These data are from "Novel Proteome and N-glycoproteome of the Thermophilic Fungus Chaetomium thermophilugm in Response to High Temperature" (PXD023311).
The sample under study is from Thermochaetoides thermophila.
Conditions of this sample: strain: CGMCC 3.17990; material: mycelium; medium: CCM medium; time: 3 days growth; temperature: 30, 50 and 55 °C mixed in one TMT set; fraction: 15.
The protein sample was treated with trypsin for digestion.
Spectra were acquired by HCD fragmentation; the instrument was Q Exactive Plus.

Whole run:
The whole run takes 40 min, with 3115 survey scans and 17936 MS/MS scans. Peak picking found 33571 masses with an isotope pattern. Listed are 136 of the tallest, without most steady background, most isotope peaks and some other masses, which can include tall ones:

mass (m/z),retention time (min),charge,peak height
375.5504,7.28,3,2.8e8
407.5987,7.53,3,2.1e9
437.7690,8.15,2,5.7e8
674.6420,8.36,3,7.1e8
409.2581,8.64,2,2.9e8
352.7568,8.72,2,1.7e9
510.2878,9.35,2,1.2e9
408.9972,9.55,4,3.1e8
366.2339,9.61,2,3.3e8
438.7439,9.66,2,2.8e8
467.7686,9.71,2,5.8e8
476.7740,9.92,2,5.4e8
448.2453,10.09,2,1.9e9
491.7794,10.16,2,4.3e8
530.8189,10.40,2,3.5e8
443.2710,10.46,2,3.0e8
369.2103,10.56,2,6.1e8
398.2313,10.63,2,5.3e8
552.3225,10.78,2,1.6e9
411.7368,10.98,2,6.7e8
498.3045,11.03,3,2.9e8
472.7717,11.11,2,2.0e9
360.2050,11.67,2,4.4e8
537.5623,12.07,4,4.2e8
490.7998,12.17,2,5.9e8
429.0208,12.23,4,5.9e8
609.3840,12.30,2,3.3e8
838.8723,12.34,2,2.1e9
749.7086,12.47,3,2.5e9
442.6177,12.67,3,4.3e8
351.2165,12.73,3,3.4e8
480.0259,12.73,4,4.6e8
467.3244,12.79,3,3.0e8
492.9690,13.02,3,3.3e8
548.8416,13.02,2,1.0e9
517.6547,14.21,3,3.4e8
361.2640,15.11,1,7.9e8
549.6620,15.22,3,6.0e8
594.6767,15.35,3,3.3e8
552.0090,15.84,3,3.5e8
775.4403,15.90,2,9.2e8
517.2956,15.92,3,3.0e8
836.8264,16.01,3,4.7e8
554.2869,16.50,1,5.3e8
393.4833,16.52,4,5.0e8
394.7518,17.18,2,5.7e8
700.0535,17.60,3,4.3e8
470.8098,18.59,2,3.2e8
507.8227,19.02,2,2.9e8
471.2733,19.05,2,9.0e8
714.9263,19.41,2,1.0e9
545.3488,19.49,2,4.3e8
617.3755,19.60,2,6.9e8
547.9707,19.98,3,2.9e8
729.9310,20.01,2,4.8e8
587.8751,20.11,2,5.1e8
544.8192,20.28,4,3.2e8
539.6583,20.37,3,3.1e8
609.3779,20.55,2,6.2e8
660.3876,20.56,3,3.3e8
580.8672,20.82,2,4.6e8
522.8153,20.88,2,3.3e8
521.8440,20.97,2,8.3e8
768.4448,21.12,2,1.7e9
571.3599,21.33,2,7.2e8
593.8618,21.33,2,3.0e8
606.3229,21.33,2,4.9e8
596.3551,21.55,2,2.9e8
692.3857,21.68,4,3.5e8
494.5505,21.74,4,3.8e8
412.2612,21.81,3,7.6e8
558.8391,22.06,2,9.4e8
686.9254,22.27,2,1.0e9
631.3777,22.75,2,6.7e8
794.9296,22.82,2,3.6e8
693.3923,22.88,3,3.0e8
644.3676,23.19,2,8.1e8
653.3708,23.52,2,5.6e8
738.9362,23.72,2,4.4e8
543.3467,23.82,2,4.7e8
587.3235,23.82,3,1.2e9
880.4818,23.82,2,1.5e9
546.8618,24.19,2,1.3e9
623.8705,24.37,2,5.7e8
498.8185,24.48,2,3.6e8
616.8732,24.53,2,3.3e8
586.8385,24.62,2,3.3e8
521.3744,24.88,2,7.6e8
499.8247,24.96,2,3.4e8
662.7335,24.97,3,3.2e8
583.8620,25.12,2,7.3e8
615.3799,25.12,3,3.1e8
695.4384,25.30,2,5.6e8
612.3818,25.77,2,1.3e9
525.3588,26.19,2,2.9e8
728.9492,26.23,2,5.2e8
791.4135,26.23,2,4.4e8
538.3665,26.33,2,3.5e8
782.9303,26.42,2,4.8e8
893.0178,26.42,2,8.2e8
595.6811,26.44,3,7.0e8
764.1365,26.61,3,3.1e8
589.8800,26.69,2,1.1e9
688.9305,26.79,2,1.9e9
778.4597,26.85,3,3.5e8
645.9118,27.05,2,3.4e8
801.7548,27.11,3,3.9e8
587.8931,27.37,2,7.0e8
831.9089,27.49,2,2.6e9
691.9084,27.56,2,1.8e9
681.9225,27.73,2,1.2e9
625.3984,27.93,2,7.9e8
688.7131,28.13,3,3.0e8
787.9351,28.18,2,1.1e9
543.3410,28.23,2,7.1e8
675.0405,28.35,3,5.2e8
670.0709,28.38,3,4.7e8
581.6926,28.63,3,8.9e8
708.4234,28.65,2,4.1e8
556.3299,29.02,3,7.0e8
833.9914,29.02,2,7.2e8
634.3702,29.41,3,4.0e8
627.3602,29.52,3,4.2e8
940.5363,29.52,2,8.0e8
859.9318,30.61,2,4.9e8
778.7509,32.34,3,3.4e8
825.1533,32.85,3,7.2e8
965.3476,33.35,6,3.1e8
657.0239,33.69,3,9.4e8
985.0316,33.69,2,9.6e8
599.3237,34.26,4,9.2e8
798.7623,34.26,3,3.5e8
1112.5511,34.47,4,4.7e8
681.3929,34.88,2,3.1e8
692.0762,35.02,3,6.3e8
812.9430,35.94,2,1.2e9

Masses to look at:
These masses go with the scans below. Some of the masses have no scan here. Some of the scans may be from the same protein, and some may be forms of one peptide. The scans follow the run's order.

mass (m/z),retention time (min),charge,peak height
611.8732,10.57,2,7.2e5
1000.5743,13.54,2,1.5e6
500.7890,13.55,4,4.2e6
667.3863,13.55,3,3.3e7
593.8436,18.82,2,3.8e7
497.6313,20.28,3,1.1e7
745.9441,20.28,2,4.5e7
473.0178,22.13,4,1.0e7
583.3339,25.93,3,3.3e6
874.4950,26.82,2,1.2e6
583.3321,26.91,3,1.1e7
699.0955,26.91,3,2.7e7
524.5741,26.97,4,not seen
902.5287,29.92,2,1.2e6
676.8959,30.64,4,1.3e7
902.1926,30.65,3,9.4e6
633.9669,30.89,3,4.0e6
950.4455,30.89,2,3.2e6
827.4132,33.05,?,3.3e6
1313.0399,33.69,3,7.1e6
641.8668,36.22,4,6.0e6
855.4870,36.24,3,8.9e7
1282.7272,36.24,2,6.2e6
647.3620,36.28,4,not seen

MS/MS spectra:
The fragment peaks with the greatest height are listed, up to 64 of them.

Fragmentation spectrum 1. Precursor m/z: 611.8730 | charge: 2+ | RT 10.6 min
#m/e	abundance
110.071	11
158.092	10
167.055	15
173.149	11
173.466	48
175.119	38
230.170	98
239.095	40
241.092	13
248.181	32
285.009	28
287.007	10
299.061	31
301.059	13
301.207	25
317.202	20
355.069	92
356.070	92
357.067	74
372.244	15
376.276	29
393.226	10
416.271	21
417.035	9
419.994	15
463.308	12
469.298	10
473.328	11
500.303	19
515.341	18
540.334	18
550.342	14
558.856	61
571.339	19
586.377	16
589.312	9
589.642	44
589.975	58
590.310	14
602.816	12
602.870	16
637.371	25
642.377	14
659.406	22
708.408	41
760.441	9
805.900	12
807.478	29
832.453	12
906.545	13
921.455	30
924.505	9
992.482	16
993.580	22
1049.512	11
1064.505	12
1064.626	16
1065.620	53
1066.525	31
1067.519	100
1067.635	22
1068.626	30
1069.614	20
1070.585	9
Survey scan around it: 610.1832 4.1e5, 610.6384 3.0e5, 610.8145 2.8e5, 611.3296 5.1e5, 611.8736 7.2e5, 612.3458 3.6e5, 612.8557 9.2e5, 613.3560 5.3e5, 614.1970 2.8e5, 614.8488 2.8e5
Rank 1: (+229.16)-SVVASSSK(+229.16) - secure, 99%
From: Uncharacterized protein (CTHT_0026050, G0S6A4, Chaetomium thermophilum)
Annotated peaks: 230.170 [cleaved tag], 317.202 [b1], 376.276 [y1], 416.271 [b2], 463.308 [y2], 515.341 [b3], 550.342 [y3], 586.377 [b4], 602.870 [prec-H2O(2+)], 637.371 [y4], 708.408 [y5], 760.441 [b6], 807.478 [y6], 906.545 [y7]

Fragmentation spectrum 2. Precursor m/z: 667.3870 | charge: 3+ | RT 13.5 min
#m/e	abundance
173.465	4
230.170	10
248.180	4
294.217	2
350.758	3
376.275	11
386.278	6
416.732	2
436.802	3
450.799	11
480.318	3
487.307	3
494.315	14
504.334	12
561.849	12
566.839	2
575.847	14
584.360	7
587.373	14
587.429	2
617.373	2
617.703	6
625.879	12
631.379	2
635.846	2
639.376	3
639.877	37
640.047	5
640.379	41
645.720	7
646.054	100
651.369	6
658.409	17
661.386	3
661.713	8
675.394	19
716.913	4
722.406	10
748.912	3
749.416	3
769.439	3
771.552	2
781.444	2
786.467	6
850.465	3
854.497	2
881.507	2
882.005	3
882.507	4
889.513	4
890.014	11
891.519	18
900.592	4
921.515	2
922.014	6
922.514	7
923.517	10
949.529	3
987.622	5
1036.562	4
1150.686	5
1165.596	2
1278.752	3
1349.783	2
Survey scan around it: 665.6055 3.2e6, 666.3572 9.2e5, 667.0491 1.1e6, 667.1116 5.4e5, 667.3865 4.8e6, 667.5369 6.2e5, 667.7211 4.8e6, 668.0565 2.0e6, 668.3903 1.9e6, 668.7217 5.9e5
Rank 1: (+229.16)-K(+229.16)LAESYQAM(+15.99)QK(+229.16) - secure, 99%
From: Nascent polypeptide-associated complex subunit beta (CTHT_0014390, G0S1Q0, Chaetomium thermophilum)
Annotated peaks: 230.170 [cleaved tag], 294.217 [b1(2+)], 350.758 [b2(2+)], 376.275 [y1], 386.278 [b3(2+)], 450.799 [b4(2+)], 487.307 [y2-NH3], 494.315 [b5(2+)], 504.334 [y2], 566.839 [b6-H2O(2+)], 575.847 [b6(2+)], 587.373 [y3-CH4SO], 587.429 [b1], 639.877 [b7(2+)], 640.379 [b7(2+) iso1], 646.054 [prec-CH4SO(3+)], 651.369 [y3], 658.409 [y4-CH4SO], 661.386 [prec-H2O(3+)], 661.713 [prec-NH3(3+)], 675.394 [b8(2+)], 722.406 [y4], 748.912 [b9(2+)], 749.416 [b9(2+) iso1], 771.552 [b3], 786.467 [y5-CH4SO], 850.465 [y5], 900.592 [b4], 949.529 [y6-CH4SO], 987.622 [b5], 1036.562 [y7-CH4SO], 1150.686 [b6], 1165.596 [y8-CH4SO], 1278.752 [b7], 1349.783 [b8]

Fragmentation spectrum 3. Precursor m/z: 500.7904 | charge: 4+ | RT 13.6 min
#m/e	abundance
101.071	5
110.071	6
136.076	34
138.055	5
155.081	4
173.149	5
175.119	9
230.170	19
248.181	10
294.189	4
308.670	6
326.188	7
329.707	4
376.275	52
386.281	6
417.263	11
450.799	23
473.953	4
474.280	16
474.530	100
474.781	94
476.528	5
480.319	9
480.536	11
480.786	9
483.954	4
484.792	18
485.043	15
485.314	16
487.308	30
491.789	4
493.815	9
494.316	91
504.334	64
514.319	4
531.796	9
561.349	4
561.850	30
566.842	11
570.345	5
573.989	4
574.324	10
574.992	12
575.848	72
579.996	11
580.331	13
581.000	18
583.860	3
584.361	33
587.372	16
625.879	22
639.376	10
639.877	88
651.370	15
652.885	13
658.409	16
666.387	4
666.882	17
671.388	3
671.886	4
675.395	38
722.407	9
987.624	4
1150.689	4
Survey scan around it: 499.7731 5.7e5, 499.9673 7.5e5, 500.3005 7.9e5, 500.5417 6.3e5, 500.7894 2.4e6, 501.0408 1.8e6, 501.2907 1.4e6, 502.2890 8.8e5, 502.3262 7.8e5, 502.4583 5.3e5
Same neutral mass as scan 2, in a different charge state and at about the same time. Shared peaks include that scan's b6, b6(2+), b7(2+), b8(2+), y1, y2, y3 and y4.
Rank 1: (+229.16)-K(+229.16)LAESYQAM(+15.99)QK(+229.16) - secure, 99%
From: Nascent polypeptide-associated complex subunit beta (CTHT_0014390, G0S1Q0, Chaetomium thermophilum)
Annotated peaks: 101.071 [imm. Q], 136.076 [imm. Y], 230.170 [cleaved tag], 294.189 [y3-CH4SO(2+)], 326.188 [y3(2+)], 376.275 [y1], 386.281 [b3(2+)], 450.799 [b4(2+)], 484.792 [prec-CH4SO(4+)], 485.043 [prec-CH4SO(4+) iso1], 485.314 [b5-H2O(2+)], 487.308 [y2-NH3], 494.316 [b5(2+)], 504.334 [y2], 566.842 [b6-H2O(2+)], 575.848 [b6(2+)], 587.372 [y3-CH4SO], 639.877 [b7(2+)], 651.370 [y3], 658.409 [y4-CH4SO], 666.387 [b8-H2O(2+)], 666.882 [b8-NH3(2+)], 675.395 [b8(2+)], 722.407 [y4], 987.624 [b5], 1150.689 [b6]

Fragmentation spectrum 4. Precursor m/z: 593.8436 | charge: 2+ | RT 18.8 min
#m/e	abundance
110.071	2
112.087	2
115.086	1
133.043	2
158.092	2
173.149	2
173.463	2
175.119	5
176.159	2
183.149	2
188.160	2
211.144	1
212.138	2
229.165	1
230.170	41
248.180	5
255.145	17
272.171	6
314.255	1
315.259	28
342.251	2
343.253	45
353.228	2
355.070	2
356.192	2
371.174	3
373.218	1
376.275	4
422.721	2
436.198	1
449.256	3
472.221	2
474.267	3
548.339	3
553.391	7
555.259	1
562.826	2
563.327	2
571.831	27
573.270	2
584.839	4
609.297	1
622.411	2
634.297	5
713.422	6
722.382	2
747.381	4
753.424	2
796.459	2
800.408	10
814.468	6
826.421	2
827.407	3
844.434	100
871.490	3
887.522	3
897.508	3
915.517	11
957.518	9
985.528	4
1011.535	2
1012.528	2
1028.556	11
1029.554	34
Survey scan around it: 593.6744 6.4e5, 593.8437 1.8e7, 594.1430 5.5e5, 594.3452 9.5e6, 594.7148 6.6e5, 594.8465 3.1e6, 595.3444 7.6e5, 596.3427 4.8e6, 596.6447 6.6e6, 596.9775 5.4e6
Rank 1: (+229.16)-LPLC(+57.02)TTPR - secure, 99%
From: DUF427 domain-containing protein (CTHT_0011060, G0S0S4, Chaetomium thermophilum)
Annotated peaks: 112.087 [imm. R-NH3], 133.043 [imm. C(cam)], 158.092 [y1-NH3], 175.119 [y1], 183.149 [int. PL-CO], 211.144 [int. PL], 230.170 [cleaved tag], 255.145 [y2-NH3], 272.171 [y2], 315.259 [a1], 343.253 [b1], 356.192 [y3-NH3], 371.174 [int. PLC(+57.02)], 373.218 [y3], 422.721 [y7(2+)], 472.221 [int. PLC(+57.02)T], 474.267 [y4], 553.391 [b3], 573.270 [int. PLC(+57.02)TT], 584.839 [prec-H2O(2+)], 634.297 [y5], 713.422 [b4], 747.381 [y6], 796.459 [b5-H2O], 814.468 [b5], 826.421 [y7-H2O], 827.407 [y7-NH3], 844.434 [y7], 887.522 [a6], 897.508 [b6-H2O], 915.517 [b6]

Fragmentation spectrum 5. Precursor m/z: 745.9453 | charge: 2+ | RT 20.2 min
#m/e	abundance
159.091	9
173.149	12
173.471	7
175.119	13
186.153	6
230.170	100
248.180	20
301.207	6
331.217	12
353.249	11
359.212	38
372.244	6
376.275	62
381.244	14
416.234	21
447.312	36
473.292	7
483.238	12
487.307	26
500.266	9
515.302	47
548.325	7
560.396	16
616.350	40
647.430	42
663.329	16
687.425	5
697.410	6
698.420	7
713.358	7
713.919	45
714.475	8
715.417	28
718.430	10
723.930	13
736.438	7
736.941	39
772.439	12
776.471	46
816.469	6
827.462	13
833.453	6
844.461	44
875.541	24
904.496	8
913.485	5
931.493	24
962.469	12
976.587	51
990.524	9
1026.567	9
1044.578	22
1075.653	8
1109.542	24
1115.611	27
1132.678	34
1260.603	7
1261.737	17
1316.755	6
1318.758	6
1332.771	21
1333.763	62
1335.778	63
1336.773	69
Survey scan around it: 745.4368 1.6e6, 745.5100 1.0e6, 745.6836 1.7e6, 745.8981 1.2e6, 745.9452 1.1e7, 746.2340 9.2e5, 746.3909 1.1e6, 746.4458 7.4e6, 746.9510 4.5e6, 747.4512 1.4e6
Rank 1: (+229.16)-EGVTVESLAK(+229.16) - secure, 99%
From: acetyl-CoA C-acyltransferase (CTHT_0042470, G0SAJ1, Chaetomium thermophilum)
Annotated peaks: 230.170 [cleaved tag], 331.217 [a1], 359.212 [b1], 376.275 [y1], 416.234 [b2], 447.312 [y2], 487.307 [a3], 515.302 [b3], 560.396 [y3], 616.350 [b4], 647.430 [y4], 687.425 [a5], 697.410 [b5-H2O], 715.417 [b5], 736.941 [prec-H2O(2+)], 776.471 [y5], 816.469 [a6], 844.461 [b6], 875.541 [y6], 913.485 [b7-H2O], 931.493 [b7], 976.587 [y7], 1026.567 [b8-H2O], 1044.578 [b8], 1075.653 [y8], 1115.611 [b9], 1132.678 [y9]

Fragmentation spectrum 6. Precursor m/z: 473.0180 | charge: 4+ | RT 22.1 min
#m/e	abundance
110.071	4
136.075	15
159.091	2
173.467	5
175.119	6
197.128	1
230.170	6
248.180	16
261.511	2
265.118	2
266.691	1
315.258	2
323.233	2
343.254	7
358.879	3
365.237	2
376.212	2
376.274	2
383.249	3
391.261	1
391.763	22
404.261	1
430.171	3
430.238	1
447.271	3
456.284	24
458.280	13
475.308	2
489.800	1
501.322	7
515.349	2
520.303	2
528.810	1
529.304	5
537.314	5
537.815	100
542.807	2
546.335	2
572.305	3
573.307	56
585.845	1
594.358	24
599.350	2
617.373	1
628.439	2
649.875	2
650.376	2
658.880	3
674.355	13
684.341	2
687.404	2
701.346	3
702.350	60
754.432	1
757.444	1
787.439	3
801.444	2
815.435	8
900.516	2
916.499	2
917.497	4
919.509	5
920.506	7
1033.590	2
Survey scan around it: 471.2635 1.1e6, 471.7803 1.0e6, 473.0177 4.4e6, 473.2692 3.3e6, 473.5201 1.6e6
Rank 1: (+229.16)-LDDEIYEHLK(+229.16)R - secure, 99%
From: Protein PBDC1 homolog (CTHT_0018130, G0S2Q9, Chaetomium thermophilum)
Annotated peaks: 110.071 [imm. H], 136.075 [imm. Y], 175.119 [y1], 230.170 [cleaved tag], 261.511 [y4(3+)], 266.691 [y2(2+)], 315.258 [a1], 323.233 [y3(2+)], 343.254 [b1], 358.879 [y6(3+)], 383.249 [y4-NH3(2+)], 391.763 [y4(2+)], 430.171 [int. YEH], 456.284 [y5(2+)], 458.280 [b2], 515.349 [y2-NH3], 528.810 [y6-H2O(2+)], 529.304 [y6-NH3(2+)], 537.815 [y6(2+)], 573.307 [b3], 585.845 [y7-NH3(2+)], 594.358 [y7(2+)], 628.439 [y3-NH3], 649.875 [y8-H2O(2+)], 650.376 [y8-H2O(2+) iso1], 658.880 [y8(2+)], 674.355 [a4], 684.341 [b4-H2O], 702.350 [b4], 787.439 [a5], 815.435 [b5]

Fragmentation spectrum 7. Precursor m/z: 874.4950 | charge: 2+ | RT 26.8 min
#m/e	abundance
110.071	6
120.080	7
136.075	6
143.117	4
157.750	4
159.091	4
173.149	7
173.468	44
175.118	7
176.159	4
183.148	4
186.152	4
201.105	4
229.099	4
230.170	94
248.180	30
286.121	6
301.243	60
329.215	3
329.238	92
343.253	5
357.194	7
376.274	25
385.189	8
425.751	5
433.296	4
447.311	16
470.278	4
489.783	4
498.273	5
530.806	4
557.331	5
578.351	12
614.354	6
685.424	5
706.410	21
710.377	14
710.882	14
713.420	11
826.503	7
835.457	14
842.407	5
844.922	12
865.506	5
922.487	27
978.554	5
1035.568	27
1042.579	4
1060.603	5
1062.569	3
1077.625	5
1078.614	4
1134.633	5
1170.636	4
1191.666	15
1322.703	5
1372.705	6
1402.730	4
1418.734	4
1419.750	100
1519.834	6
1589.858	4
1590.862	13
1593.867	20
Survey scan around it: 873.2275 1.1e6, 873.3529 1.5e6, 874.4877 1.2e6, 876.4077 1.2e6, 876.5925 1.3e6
Rank 1: (+229.16)-VPMGVLSEQMAK(+229.16) - secure, 99%
From: acetyl-CoA C-acyltransferase (CTHT_0042470, G0SAJ1, Chaetomium thermophilum)
Annotated peaks: 201.105 [int. PM-CO], 229.099 [int. PM], 230.170 [cleaved tag], 286.121 [int. PMG], 301.243 [a1], 329.238 [b1], 376.274 [y1], 385.189 [int. PMGV], 447.311 [y2], 498.273 [int. PMGVL], 557.331 [b3], 578.351 [y3], 614.354 [b4], 685.424 [a5], 706.410 [y4], 710.377 [y11(2+)], 710.882 [y11(2+) iso1], 713.420 [b5], 826.503 [b6], 835.457 [y5], 922.487 [y6], 1035.568 [y7], 1042.579 [b8], 1134.633 [y8], 1170.636 [b9], 1191.666 [y9], 1322.703 [y10], 1372.705 [b11], 1402.730 [y11-NH3], 1419.750 [y11]

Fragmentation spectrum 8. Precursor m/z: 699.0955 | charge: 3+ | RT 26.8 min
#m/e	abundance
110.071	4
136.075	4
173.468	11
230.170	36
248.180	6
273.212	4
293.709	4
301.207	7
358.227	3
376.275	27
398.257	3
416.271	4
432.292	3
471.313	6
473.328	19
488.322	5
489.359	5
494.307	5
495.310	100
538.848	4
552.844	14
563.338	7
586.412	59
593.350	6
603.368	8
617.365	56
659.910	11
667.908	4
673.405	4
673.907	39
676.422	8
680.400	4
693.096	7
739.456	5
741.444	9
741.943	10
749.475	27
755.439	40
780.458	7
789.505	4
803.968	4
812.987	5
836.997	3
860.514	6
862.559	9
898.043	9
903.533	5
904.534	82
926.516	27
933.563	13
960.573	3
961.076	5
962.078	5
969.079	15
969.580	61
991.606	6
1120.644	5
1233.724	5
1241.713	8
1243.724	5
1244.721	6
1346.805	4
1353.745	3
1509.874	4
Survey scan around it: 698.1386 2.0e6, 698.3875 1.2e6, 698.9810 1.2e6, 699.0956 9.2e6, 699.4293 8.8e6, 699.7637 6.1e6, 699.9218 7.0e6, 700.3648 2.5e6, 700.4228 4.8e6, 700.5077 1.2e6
Rank 1: (+229.16)-AGLFK(+229.16)EEIYPIK(+229.16) - secure, 99%
From: acetyl-CoA C-acyltransferase (CTHT_0042470, G0SAJ1, Chaetomium thermophilum)
Annotated peaks: 136.075 [imm. Y], 230.170 [cleaved tag], 273.212 [a1], 293.709 [y3(2+)], 301.207 [b1], 358.227 [b2], 376.275 [y1], 471.313 [b3], 488.322 [b5(2+)], 489.359 [y2], 552.844 [b6(2+)], 586.412 [y3], 617.365 [b7(2+)], 673.907 [b8(2+)], 693.096 [prec-H2O(3+)], 739.456 [y8(2+)], 749.475 [y4], 755.439 [b9(2+)], 803.968 [b10(2+)], 812.987 [y9(2+)], 860.514 [b11(2+)], 862.559 [y5], 898.043 [y11(2+)], 991.606 [y6], 1120.644 [y7], 1233.724 [b7], 1346.805 [b8], 1509.874 [b9]

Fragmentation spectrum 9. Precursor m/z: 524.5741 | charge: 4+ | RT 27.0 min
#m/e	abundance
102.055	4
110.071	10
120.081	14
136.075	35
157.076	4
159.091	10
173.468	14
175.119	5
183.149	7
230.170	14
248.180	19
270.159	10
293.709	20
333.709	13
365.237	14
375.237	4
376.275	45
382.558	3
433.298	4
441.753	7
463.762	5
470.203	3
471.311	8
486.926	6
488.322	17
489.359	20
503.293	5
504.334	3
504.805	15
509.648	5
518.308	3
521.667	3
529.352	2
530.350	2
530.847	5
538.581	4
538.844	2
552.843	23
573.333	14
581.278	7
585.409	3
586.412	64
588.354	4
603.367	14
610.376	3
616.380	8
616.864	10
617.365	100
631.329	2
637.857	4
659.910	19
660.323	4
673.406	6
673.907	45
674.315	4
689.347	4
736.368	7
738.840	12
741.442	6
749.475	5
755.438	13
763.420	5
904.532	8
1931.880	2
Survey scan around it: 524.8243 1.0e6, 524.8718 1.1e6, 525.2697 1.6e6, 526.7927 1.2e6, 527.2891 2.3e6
The same neutral mass as scan 8, in a different charge state and at about the same time. Recurring here: scan 8's b7(2+), b8(2+), b9(2+), y1, y2, y3, y3(2+) and y4.
Rank 1: (+229.16)-AGLFK(+229.16)EEIYPIK(+229.16) - secure, 99%
From: acetyl-CoA C-acyltransferase (CTHT_0042470, G0SAJ1, Chaetomium thermophilum)
Annotated peaks: 102.055 [imm. E], 120.081 [imm. F], 136.075 [imm. Y], 230.170 [cleaved tag], 293.709 [y3(2+)], 375.237 [y4(2+)], 376.275 [y1], 471.311 [b3], 488.322 [b5(2+)], 489.359 [y2], 552.843 [b6(2+)], 586.412 [y3], 617.365 [b7(2+)], 673.907 [b8(2+)], 749.475 [y4], 755.438 [b9(2+)], 763.420 [int. FK(+229.16)EE]

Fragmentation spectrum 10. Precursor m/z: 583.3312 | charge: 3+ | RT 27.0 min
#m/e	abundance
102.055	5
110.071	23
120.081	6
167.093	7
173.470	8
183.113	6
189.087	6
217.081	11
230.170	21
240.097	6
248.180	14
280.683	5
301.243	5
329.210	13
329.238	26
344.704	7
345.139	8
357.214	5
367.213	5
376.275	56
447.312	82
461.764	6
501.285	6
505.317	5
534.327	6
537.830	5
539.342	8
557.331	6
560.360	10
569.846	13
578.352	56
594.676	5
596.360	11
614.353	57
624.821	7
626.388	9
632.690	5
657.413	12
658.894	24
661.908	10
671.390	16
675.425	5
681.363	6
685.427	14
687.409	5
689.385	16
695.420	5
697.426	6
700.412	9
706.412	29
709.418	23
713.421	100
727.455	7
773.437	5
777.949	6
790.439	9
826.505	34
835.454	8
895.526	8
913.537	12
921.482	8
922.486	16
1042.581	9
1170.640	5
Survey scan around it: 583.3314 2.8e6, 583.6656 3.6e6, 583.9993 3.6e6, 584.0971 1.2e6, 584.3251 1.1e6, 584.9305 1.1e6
The same neutral mass as scan 7, at another charge and at about the same time. Recurring here: that scan's b8, b9, y1, y2, y3, y4, y5 and y6.
Rank 1: (+229.16)-VPMGVLSEQMAK(+229.16) - secure, 99%
From: acetyl-CoA C-acyltransferase (CTHT_0042470, G0SAJ1, Chaetomium thermophilum)
Annotated peaks: 102.055 [imm. E], 189.087 [int. SE-CO], 217.081 [int. SE], 230.170 [cleaved tag], 301.243 [a1], 329.238 [b1], 345.139 [int. SEQ], 357.214 [int. GVLS], 376.275 [y1], 447.312 [y2], 557.331 [b3], 578.352 [y3], 614.353 [b4], 685.427 [a5], 689.385 [y4-NH3], 706.412 [y4], 713.421 [b5], 826.505 [b6], 835.454 [y5], 895.526 [b7-H2O], 913.537 [b7], 922.486 [y6], 1042.581 [b8], 1170.640 [b9]

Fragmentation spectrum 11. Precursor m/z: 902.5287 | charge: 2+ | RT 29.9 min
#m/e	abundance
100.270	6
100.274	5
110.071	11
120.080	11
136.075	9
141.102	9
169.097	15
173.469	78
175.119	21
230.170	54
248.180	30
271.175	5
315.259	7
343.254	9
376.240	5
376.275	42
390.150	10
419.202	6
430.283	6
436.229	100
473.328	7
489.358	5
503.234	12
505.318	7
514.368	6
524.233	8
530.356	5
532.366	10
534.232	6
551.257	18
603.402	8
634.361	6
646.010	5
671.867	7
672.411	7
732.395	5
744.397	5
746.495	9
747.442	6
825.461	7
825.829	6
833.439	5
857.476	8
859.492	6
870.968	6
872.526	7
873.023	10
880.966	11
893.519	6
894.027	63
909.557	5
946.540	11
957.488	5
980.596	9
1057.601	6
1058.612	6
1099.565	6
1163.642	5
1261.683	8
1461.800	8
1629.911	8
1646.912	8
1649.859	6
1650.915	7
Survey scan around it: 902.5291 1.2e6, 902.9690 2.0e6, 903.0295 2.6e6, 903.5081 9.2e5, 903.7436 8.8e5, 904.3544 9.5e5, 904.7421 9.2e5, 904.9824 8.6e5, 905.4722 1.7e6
Rank 1: (+229.16)-LSLESVAQLEEK(+229.16) - secure, 99%
From: Putative UPF0673 membrane protein (CTHT_0029170, G0S829, Chaetomium thermophilum)
Annotated peaks: 230.170 [cleaved tag], 315.259 [a1], 343.254 [b1], 376.275 [y1], 430.283 [b2], 505.318 [y2], 634.361 [y3], 672.411 [b4], 747.442 [y4], 893.519 [prec-H2O(2+)], 946.540 [y6], 1057.601 [b8], 1058.612 [b8 iso1], 1261.683 [y9], 1461.800 [y11]

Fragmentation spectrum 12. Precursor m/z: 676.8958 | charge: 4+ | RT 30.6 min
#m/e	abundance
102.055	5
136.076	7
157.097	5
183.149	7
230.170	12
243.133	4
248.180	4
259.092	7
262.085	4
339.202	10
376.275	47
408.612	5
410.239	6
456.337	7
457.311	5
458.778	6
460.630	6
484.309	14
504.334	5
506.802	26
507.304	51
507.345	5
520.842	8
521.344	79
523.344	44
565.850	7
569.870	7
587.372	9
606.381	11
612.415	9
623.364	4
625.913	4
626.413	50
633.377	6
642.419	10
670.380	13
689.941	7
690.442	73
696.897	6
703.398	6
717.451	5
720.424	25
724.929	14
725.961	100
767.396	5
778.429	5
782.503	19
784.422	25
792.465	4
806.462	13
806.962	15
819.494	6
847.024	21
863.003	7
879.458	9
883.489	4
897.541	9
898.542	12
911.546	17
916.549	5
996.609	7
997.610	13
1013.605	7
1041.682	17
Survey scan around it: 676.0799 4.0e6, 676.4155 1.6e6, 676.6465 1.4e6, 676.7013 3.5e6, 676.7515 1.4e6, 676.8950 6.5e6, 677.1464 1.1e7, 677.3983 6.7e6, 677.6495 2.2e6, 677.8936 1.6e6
Rank 1: (+229.16)-K(+229.16)LNVQPIQAIEEVNM(+15.99)FK(+229.16) - secure, 99%
From: Nascent polypeptide-associated complex subunit beta (CTHT_0014390, G0S1Q0, Chaetomium thermophilum)
Annotated peaks: 102.055 [imm. E], 230.170 [cleaved tag], 243.133 [int. IE], 259.092 [int. EE], 262.085 [int. NM(+15.99)], 339.202 [int. QPI], 376.275 [y1], 410.239 [int. PIQA], 457.311 [b4(2+)], 521.344 [b5(2+)], 523.344 [y2], 569.870 [b6(2+)], 606.381 [y3-CH4SO], 626.413 [b7(2+)], 670.380 [y3], 690.442 [b8(2+)], 717.451 [b9-NH3(2+)], 720.424 [y4-CH4SO], 725.961 [b9(2+)], 767.396 [y4-NH3], 782.503 [b10(2+)], 784.422 [y4], 819.494 [y5-CH4SO], 847.024 [b11(2+)], 883.489 [y5], 911.546 [b12(2+)], 1041.682 [b5]

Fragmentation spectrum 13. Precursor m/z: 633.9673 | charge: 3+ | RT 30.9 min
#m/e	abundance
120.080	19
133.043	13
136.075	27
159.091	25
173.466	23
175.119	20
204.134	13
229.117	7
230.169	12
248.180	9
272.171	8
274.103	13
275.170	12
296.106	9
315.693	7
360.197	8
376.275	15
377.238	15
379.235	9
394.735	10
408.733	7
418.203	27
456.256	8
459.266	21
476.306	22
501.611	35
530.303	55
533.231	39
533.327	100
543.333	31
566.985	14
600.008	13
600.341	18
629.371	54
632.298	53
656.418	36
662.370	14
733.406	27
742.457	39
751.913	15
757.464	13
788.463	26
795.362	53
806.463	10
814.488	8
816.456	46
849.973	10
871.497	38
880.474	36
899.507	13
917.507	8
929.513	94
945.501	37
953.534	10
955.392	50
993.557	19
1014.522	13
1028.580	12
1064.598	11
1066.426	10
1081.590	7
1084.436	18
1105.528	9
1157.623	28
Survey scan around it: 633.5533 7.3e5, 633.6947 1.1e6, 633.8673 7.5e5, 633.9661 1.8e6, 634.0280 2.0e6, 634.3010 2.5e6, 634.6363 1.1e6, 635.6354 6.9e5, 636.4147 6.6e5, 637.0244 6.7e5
Rank 1: (+229.16)-FVGPWEC(+57.02)YVDNER - secure, 99%
From: DUF427 domain-containing protein (CTHT_0011060, G0S0S4, Chaetomium thermophilum)
Annotated peaks: 120.080 [imm. F], 133.043 [imm. C(cam)], 136.075 [imm. Y], 159.091 [imm. W], 175.119 [y1], 230.169 [cleaved tag], 377.238 [b1], 418.203 [y3], 476.306 [b2], 533.231 [y4], 533.327 [b3], 632.298 [y5], 788.463 [a5], 795.362 [y6], 816.456 [b5], 917.507 [a6], 945.501 [b6], 955.392 [y7], 1066.426 [y8-H2O], 1084.436 [y8], 1105.528 [b7]

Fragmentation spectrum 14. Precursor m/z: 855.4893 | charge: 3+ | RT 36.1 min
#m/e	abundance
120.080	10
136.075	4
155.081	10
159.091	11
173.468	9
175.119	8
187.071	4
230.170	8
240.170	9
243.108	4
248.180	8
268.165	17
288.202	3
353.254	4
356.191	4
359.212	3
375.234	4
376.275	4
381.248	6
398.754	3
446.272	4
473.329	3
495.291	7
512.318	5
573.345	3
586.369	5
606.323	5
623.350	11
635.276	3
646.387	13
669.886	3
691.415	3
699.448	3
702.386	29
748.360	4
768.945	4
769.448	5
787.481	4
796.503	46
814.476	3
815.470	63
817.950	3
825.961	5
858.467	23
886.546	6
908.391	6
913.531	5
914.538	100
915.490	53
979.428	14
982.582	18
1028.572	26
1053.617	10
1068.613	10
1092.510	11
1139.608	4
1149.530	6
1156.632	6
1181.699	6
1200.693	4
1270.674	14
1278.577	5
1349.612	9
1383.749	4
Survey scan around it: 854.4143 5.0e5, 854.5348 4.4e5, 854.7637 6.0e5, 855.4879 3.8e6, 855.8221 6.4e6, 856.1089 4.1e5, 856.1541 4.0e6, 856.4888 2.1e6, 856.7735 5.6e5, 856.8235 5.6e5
Rank 1: (+229.16)-ELTELVPGILNQLGPDSLASLR - secure, 99%
From: Nascent polypeptide-associated complex subunit beta (CTHT_0014390, G0S1Q0, Chaetomium thermophilum)
Annotated peaks: 155.081 [int. PG], 175.119 [y1], 230.170 [cleaved tag], 243.108 [int. NQ], 268.165 [int. PGI], 288.202 [y2], 356.191 [int. LNQ], 359.212 [b1], 375.234 [y3], 381.248 [int. PGIL], 446.272 [y4], 495.291 [int. PGILN], 573.345 [b3], 623.350 [int. PGILNQ], 646.387 [y6], 702.386 [b4], 787.481 [a5], 815.470 [b5], 825.961 [y16(2+)], 858.467 [y8], 886.546 [a6], 914.538 [b6], 915.490 [y9], 1028.572 [y10], 1068.613 [b8], 1139.608 [y11-NH3], 1156.632 [y11], 1181.699 [b9], 1270.674 [y12], 1383.749 [y13]

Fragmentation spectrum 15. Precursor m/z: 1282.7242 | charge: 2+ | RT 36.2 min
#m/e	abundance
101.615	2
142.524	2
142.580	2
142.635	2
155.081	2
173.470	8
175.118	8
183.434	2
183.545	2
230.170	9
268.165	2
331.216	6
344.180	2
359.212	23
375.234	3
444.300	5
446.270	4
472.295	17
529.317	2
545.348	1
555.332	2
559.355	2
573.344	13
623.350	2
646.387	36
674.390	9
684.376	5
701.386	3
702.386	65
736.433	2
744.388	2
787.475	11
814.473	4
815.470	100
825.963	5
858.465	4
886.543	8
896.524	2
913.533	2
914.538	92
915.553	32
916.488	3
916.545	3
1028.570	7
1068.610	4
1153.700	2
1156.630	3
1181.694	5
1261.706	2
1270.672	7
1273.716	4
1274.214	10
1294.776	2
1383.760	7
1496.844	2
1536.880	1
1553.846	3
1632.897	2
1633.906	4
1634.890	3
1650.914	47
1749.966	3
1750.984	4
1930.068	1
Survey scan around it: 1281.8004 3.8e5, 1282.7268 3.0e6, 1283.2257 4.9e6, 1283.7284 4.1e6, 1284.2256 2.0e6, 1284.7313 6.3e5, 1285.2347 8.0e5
Same neutral mass as scan 14, in a different charge state and at about the same time. The peaks in common include that scan's y4, y6, y8, y10, y11, y12, y13 and y16(2+).
Rank 1: (+229.16)-ELTELVPGILNQLGPDSLASLR - secure, 99%
From: Nascent polypeptide-associated complex subunit beta (CTHT_0014390, G0S1Q0, Chaetomium thermophilum)
Annotated peaks: 155.081 [int. PG], 175.118 [y1], 230.170 [cleaved tag], 268.165 [int. PGI], 331.216 [a1], 344.180 [int. LTE], 359.212 [b1], 375.234 [y3], 444.300 [a2], 446.270 [y4], 472.295 [b2], 545.348 [a3], 555.332 [b3-H2O], 559.355 [y5], 573.344 [b3], 623.350 [int. PGILNQ], 646.387 [y6], 674.390 [a4], 684.376 [b4-H2O], 702.386 [b4], 744.388 [y7-NH3], 787.475 [a5], 815.470 [b5], 825.963 [y16(2+)], 858.465 [y8], 886.543 [a6], 896.524 [b6-H2O], 914.538 [b6], 1028.570 [y10], 1068.610 [b8], 1153.700 [a9], 1156.630 [y11], 1181.694 [b9], 1270.672 [y12], 1273.716 [prec-H2O(2+)], 1274.214 [prec-NH3(2+)], 1294.776 [b10], 1383.760 [y13], 1496.844 [y14], 1536.880 [b12], 1632.897 [y16-H2O], 1650.914 [y16], 1749.966 [y17]

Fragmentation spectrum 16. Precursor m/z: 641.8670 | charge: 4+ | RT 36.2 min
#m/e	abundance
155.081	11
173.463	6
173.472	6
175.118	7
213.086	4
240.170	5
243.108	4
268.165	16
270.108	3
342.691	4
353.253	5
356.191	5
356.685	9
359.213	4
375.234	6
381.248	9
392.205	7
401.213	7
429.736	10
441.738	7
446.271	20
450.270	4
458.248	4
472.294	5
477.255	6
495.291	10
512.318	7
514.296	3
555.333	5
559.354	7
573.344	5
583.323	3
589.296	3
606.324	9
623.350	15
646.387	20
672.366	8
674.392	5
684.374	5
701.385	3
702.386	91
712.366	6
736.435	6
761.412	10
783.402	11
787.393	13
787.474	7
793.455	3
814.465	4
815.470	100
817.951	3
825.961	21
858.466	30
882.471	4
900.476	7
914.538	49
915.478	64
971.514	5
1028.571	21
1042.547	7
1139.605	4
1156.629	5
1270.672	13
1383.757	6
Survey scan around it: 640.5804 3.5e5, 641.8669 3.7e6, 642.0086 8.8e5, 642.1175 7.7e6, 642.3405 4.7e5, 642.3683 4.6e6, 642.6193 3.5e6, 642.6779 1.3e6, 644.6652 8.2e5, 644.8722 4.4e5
Same neutral mass as scan 15, in a different charge state and at about the same time. The peaks in common include that scan's y5, y6, y8, y10, y11, y12, y13 and y16(2+).
Rank 1: (+229.16)-ELTELVPGILNQLGPDSLASLR - secure, 99%
From: Nascent polypeptide-associated complex subunit beta (CTHT_0014390, G0S1Q0, Chaetomium thermophilum)
Annotated peaks: 155.081 [int. PG], 175.118 [y1], 213.086 [int. PD], 243.108 [int. NQ], 268.165 [int. PGI], 270.108 [int. GPD], 356.191 [int. LNQ], 359.213 [b1], 375.234 [y3], 381.248 [int. PGIL], 429.736 [y8(2+)], 446.271 [y4], 458.248 [y9(2+)], 472.294 [b2], 495.291 [int. PGILN], 555.333 [b3-H2O], 559.354 [y5], 573.344 [b3], 623.350 [int. PGILNQ], 646.387 [y6], 674.392 [a4], 684.374 [b4-H2O], 702.386 [b4], 761.412 [y7], 787.474 [a5], 815.470 [b5], 825.961 [y16(2+)], 858.466 [y8], 914.538 [b6], 1028.571 [y10], 1139.605 [y11-NH3], 1156.629 [y11], 1270.672 [y12], 1383.757 [y13]

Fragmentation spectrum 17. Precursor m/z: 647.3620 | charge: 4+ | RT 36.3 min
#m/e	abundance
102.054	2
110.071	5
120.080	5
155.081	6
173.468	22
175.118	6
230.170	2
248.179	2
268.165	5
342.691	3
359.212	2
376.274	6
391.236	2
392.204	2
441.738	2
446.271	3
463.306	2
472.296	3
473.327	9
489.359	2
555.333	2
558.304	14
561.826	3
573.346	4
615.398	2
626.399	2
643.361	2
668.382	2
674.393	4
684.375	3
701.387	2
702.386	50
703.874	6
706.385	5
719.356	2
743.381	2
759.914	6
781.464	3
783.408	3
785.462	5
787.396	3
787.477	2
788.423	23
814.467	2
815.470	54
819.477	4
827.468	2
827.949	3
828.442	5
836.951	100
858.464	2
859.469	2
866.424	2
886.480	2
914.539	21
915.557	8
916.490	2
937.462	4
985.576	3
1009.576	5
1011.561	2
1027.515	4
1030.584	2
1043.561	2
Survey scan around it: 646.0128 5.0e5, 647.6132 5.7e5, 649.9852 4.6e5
Compared with scan 14, this peptide measures about 21.97 Da heavier. The peaks in common include scan 14's b1, b3, b4, b5, b6, y1 and y4. Moved by the same mass, divided by the ion's charge: that scan's y9 to 937.462, y16(2+) to 836.951.
Rank 1: (+229.16)-ELTELVPGILNQLGPDSLASLR with a sodium ion in place of a proton (+21.982 Da); the site is not settled - probable, 90%
From: Nascent polypeptide-associated complex subunit beta (CTHT_0014390, G0S1Q0, Chaetomium thermophilum)
Annotated peaks: 102.054 [imm. E], 155.081 [int. PG], 175.118 [y1], 230.170 [cleaved tag], 268.165 [int. PGI], 359.212 [b1], 392.204 [y7(2+)], 446.271 [y4], 472.296 [b2], 555.333 [b3-H2O], 573.346 [b3], 674.393 [a4], 684.375 [b4-H2O], 702.386 [b4], 759.914 [y14(2+)], 787.477 [a5], 788.423 [y15(2+)], 815.470 [b5], 827.949 [y16-H2O(2+)], 828.442 [y16-NH3(2+)], 836.951 [y16(2+)], 886.480 [y17(2+)], 914.539 [b6], 937.462 [y9]

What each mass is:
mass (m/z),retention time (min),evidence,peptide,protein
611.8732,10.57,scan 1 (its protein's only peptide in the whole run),(+229.16)-SVVASSSK(+229.16),Uncharacterized protein (G0S6A4) (rests on one peptide)
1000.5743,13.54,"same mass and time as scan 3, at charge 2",(+229.16)-K(+229.16)LAESYQAM(+15.99)QK(+229.16),Nascent polypeptide-associated complex subunit beta (G0S1Q0)
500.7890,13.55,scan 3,(+229.16)-K(+229.16)LAESYQAM(+15.99)QK(+229.16),Nascent polypeptide-associated complex subunit beta (G0S1Q0)
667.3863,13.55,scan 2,(+229.16)-K(+229.16)LAESYQAM(+15.99)QK(+229.16),Nascent polypeptide-associated complex subunit beta (G0S1Q0)
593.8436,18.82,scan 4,(+229.16)-LPLC(+57.02)TTPR,DUF427 domain-containing protein (G0S0S4)
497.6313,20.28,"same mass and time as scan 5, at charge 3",(+229.16)-EGVTVESLAK(+229.16),acetyl-CoA C-acyltransferase (G0SAJ1)
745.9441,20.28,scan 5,(+229.16)-EGVTVESLAK(+229.16),acetyl-CoA C-acyltransferase (G0SAJ1)
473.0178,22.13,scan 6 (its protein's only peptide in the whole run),(+229.16)-LDDEIYEHLK(+229.16)R,Protein PBDC1 homolog (G0S2Q9) (rests on one peptide)
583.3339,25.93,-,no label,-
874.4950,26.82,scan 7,(+229.16)-VPMGVLSEQMAK(+229.16),acetyl-CoA C-acyltransferase (G0SAJ1)
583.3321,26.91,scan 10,(+229.16)-VPMGVLSEQMAK(+229.16),acetyl-CoA C-acyltransferase (G0SAJ1)
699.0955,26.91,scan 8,(+229.16)-AGLFK(+229.16)EEIYPIK(+229.16),acetyl-CoA C-acyltransferase (G0SAJ1)
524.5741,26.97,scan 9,(+229.16)-AGLFK(+229.16)EEIYPIK(+229.16),acetyl-CoA C-acyltransferase (G0SAJ1)
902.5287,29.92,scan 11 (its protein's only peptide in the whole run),(+229.16)-LSLESVAQLEEK(+229.16),Putative UPF0673 membrane protein (G0S829) (rests on one peptide)
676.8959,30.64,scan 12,(+229.16)-K(+229.16)LNVQPIQAIEEVNM(+15.99)FK(+229.16),Nascent polypeptide-associated complex subunit beta (G0S1Q0)
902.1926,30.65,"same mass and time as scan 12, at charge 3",(+229.16)-K(+229.16)LNVQPIQAIEEVNM(+15.99)FK(+229.16),Nascent polypeptide-associated complex subunit beta (G0S1Q0)
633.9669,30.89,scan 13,(+229.16)-FVGPWEC(+57.02)YVDNER,DUF427 domain-containing protein (G0S0S4)
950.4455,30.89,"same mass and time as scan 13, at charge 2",(+229.16)-FVGPWEC(+57.02)YVDNER,DUF427 domain-containing protein (G0S0S4)
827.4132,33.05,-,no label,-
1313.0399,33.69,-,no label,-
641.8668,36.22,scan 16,(+229.16)-ELTELVPGILNQLGPDSLASLR,Nascent polypeptide-associated complex subunit beta (G0S1Q0)
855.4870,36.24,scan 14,(+229.16)-ELTELVPGILNQLGPDSLASLR,Nascent polypeptide-associated complex subunit beta (G0S1Q0)
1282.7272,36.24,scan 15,(+229.16)-ELTELVPGILNQLGPDSLASLR,Nascent polypeptide-associated complex subunit beta (G0S1Q0)
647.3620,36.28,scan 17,(+229.16)-ELTELVPGILNQLGPDSLASLR + a sodium ion in place of a proton (+21.982 Da) (site open),Nascent polypeptide-associated complex subunit beta (G0S1Q0)

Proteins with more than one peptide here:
- Scans 2, 3, 12, 14, 15, 16 and 17: 3 peptides of Nascent polypeptide-associated complex subunit beta (CTHT_0014390, G0S1Q0, Chaetomium thermophilum). These scans cover residues 85-101 and 133-165 of its 215 residues.
- Scans 4 and 13: 2 peptides of DUF427 domain-containing protein (CTHT_0011060, G0S0S4, Chaetomium thermophilum). These scans cover residues 63-70 and 119-131 of its 166 residues.
- Scans 5, 7, 8, 9 and 10: 3 peptides of acetyl-CoA C-acyltransferase (CTHT_0042470, G0SAJ1, Chaetomium thermophilum). These scans cover residues 176-187, 213-224 and 248-257 of its 419 residues.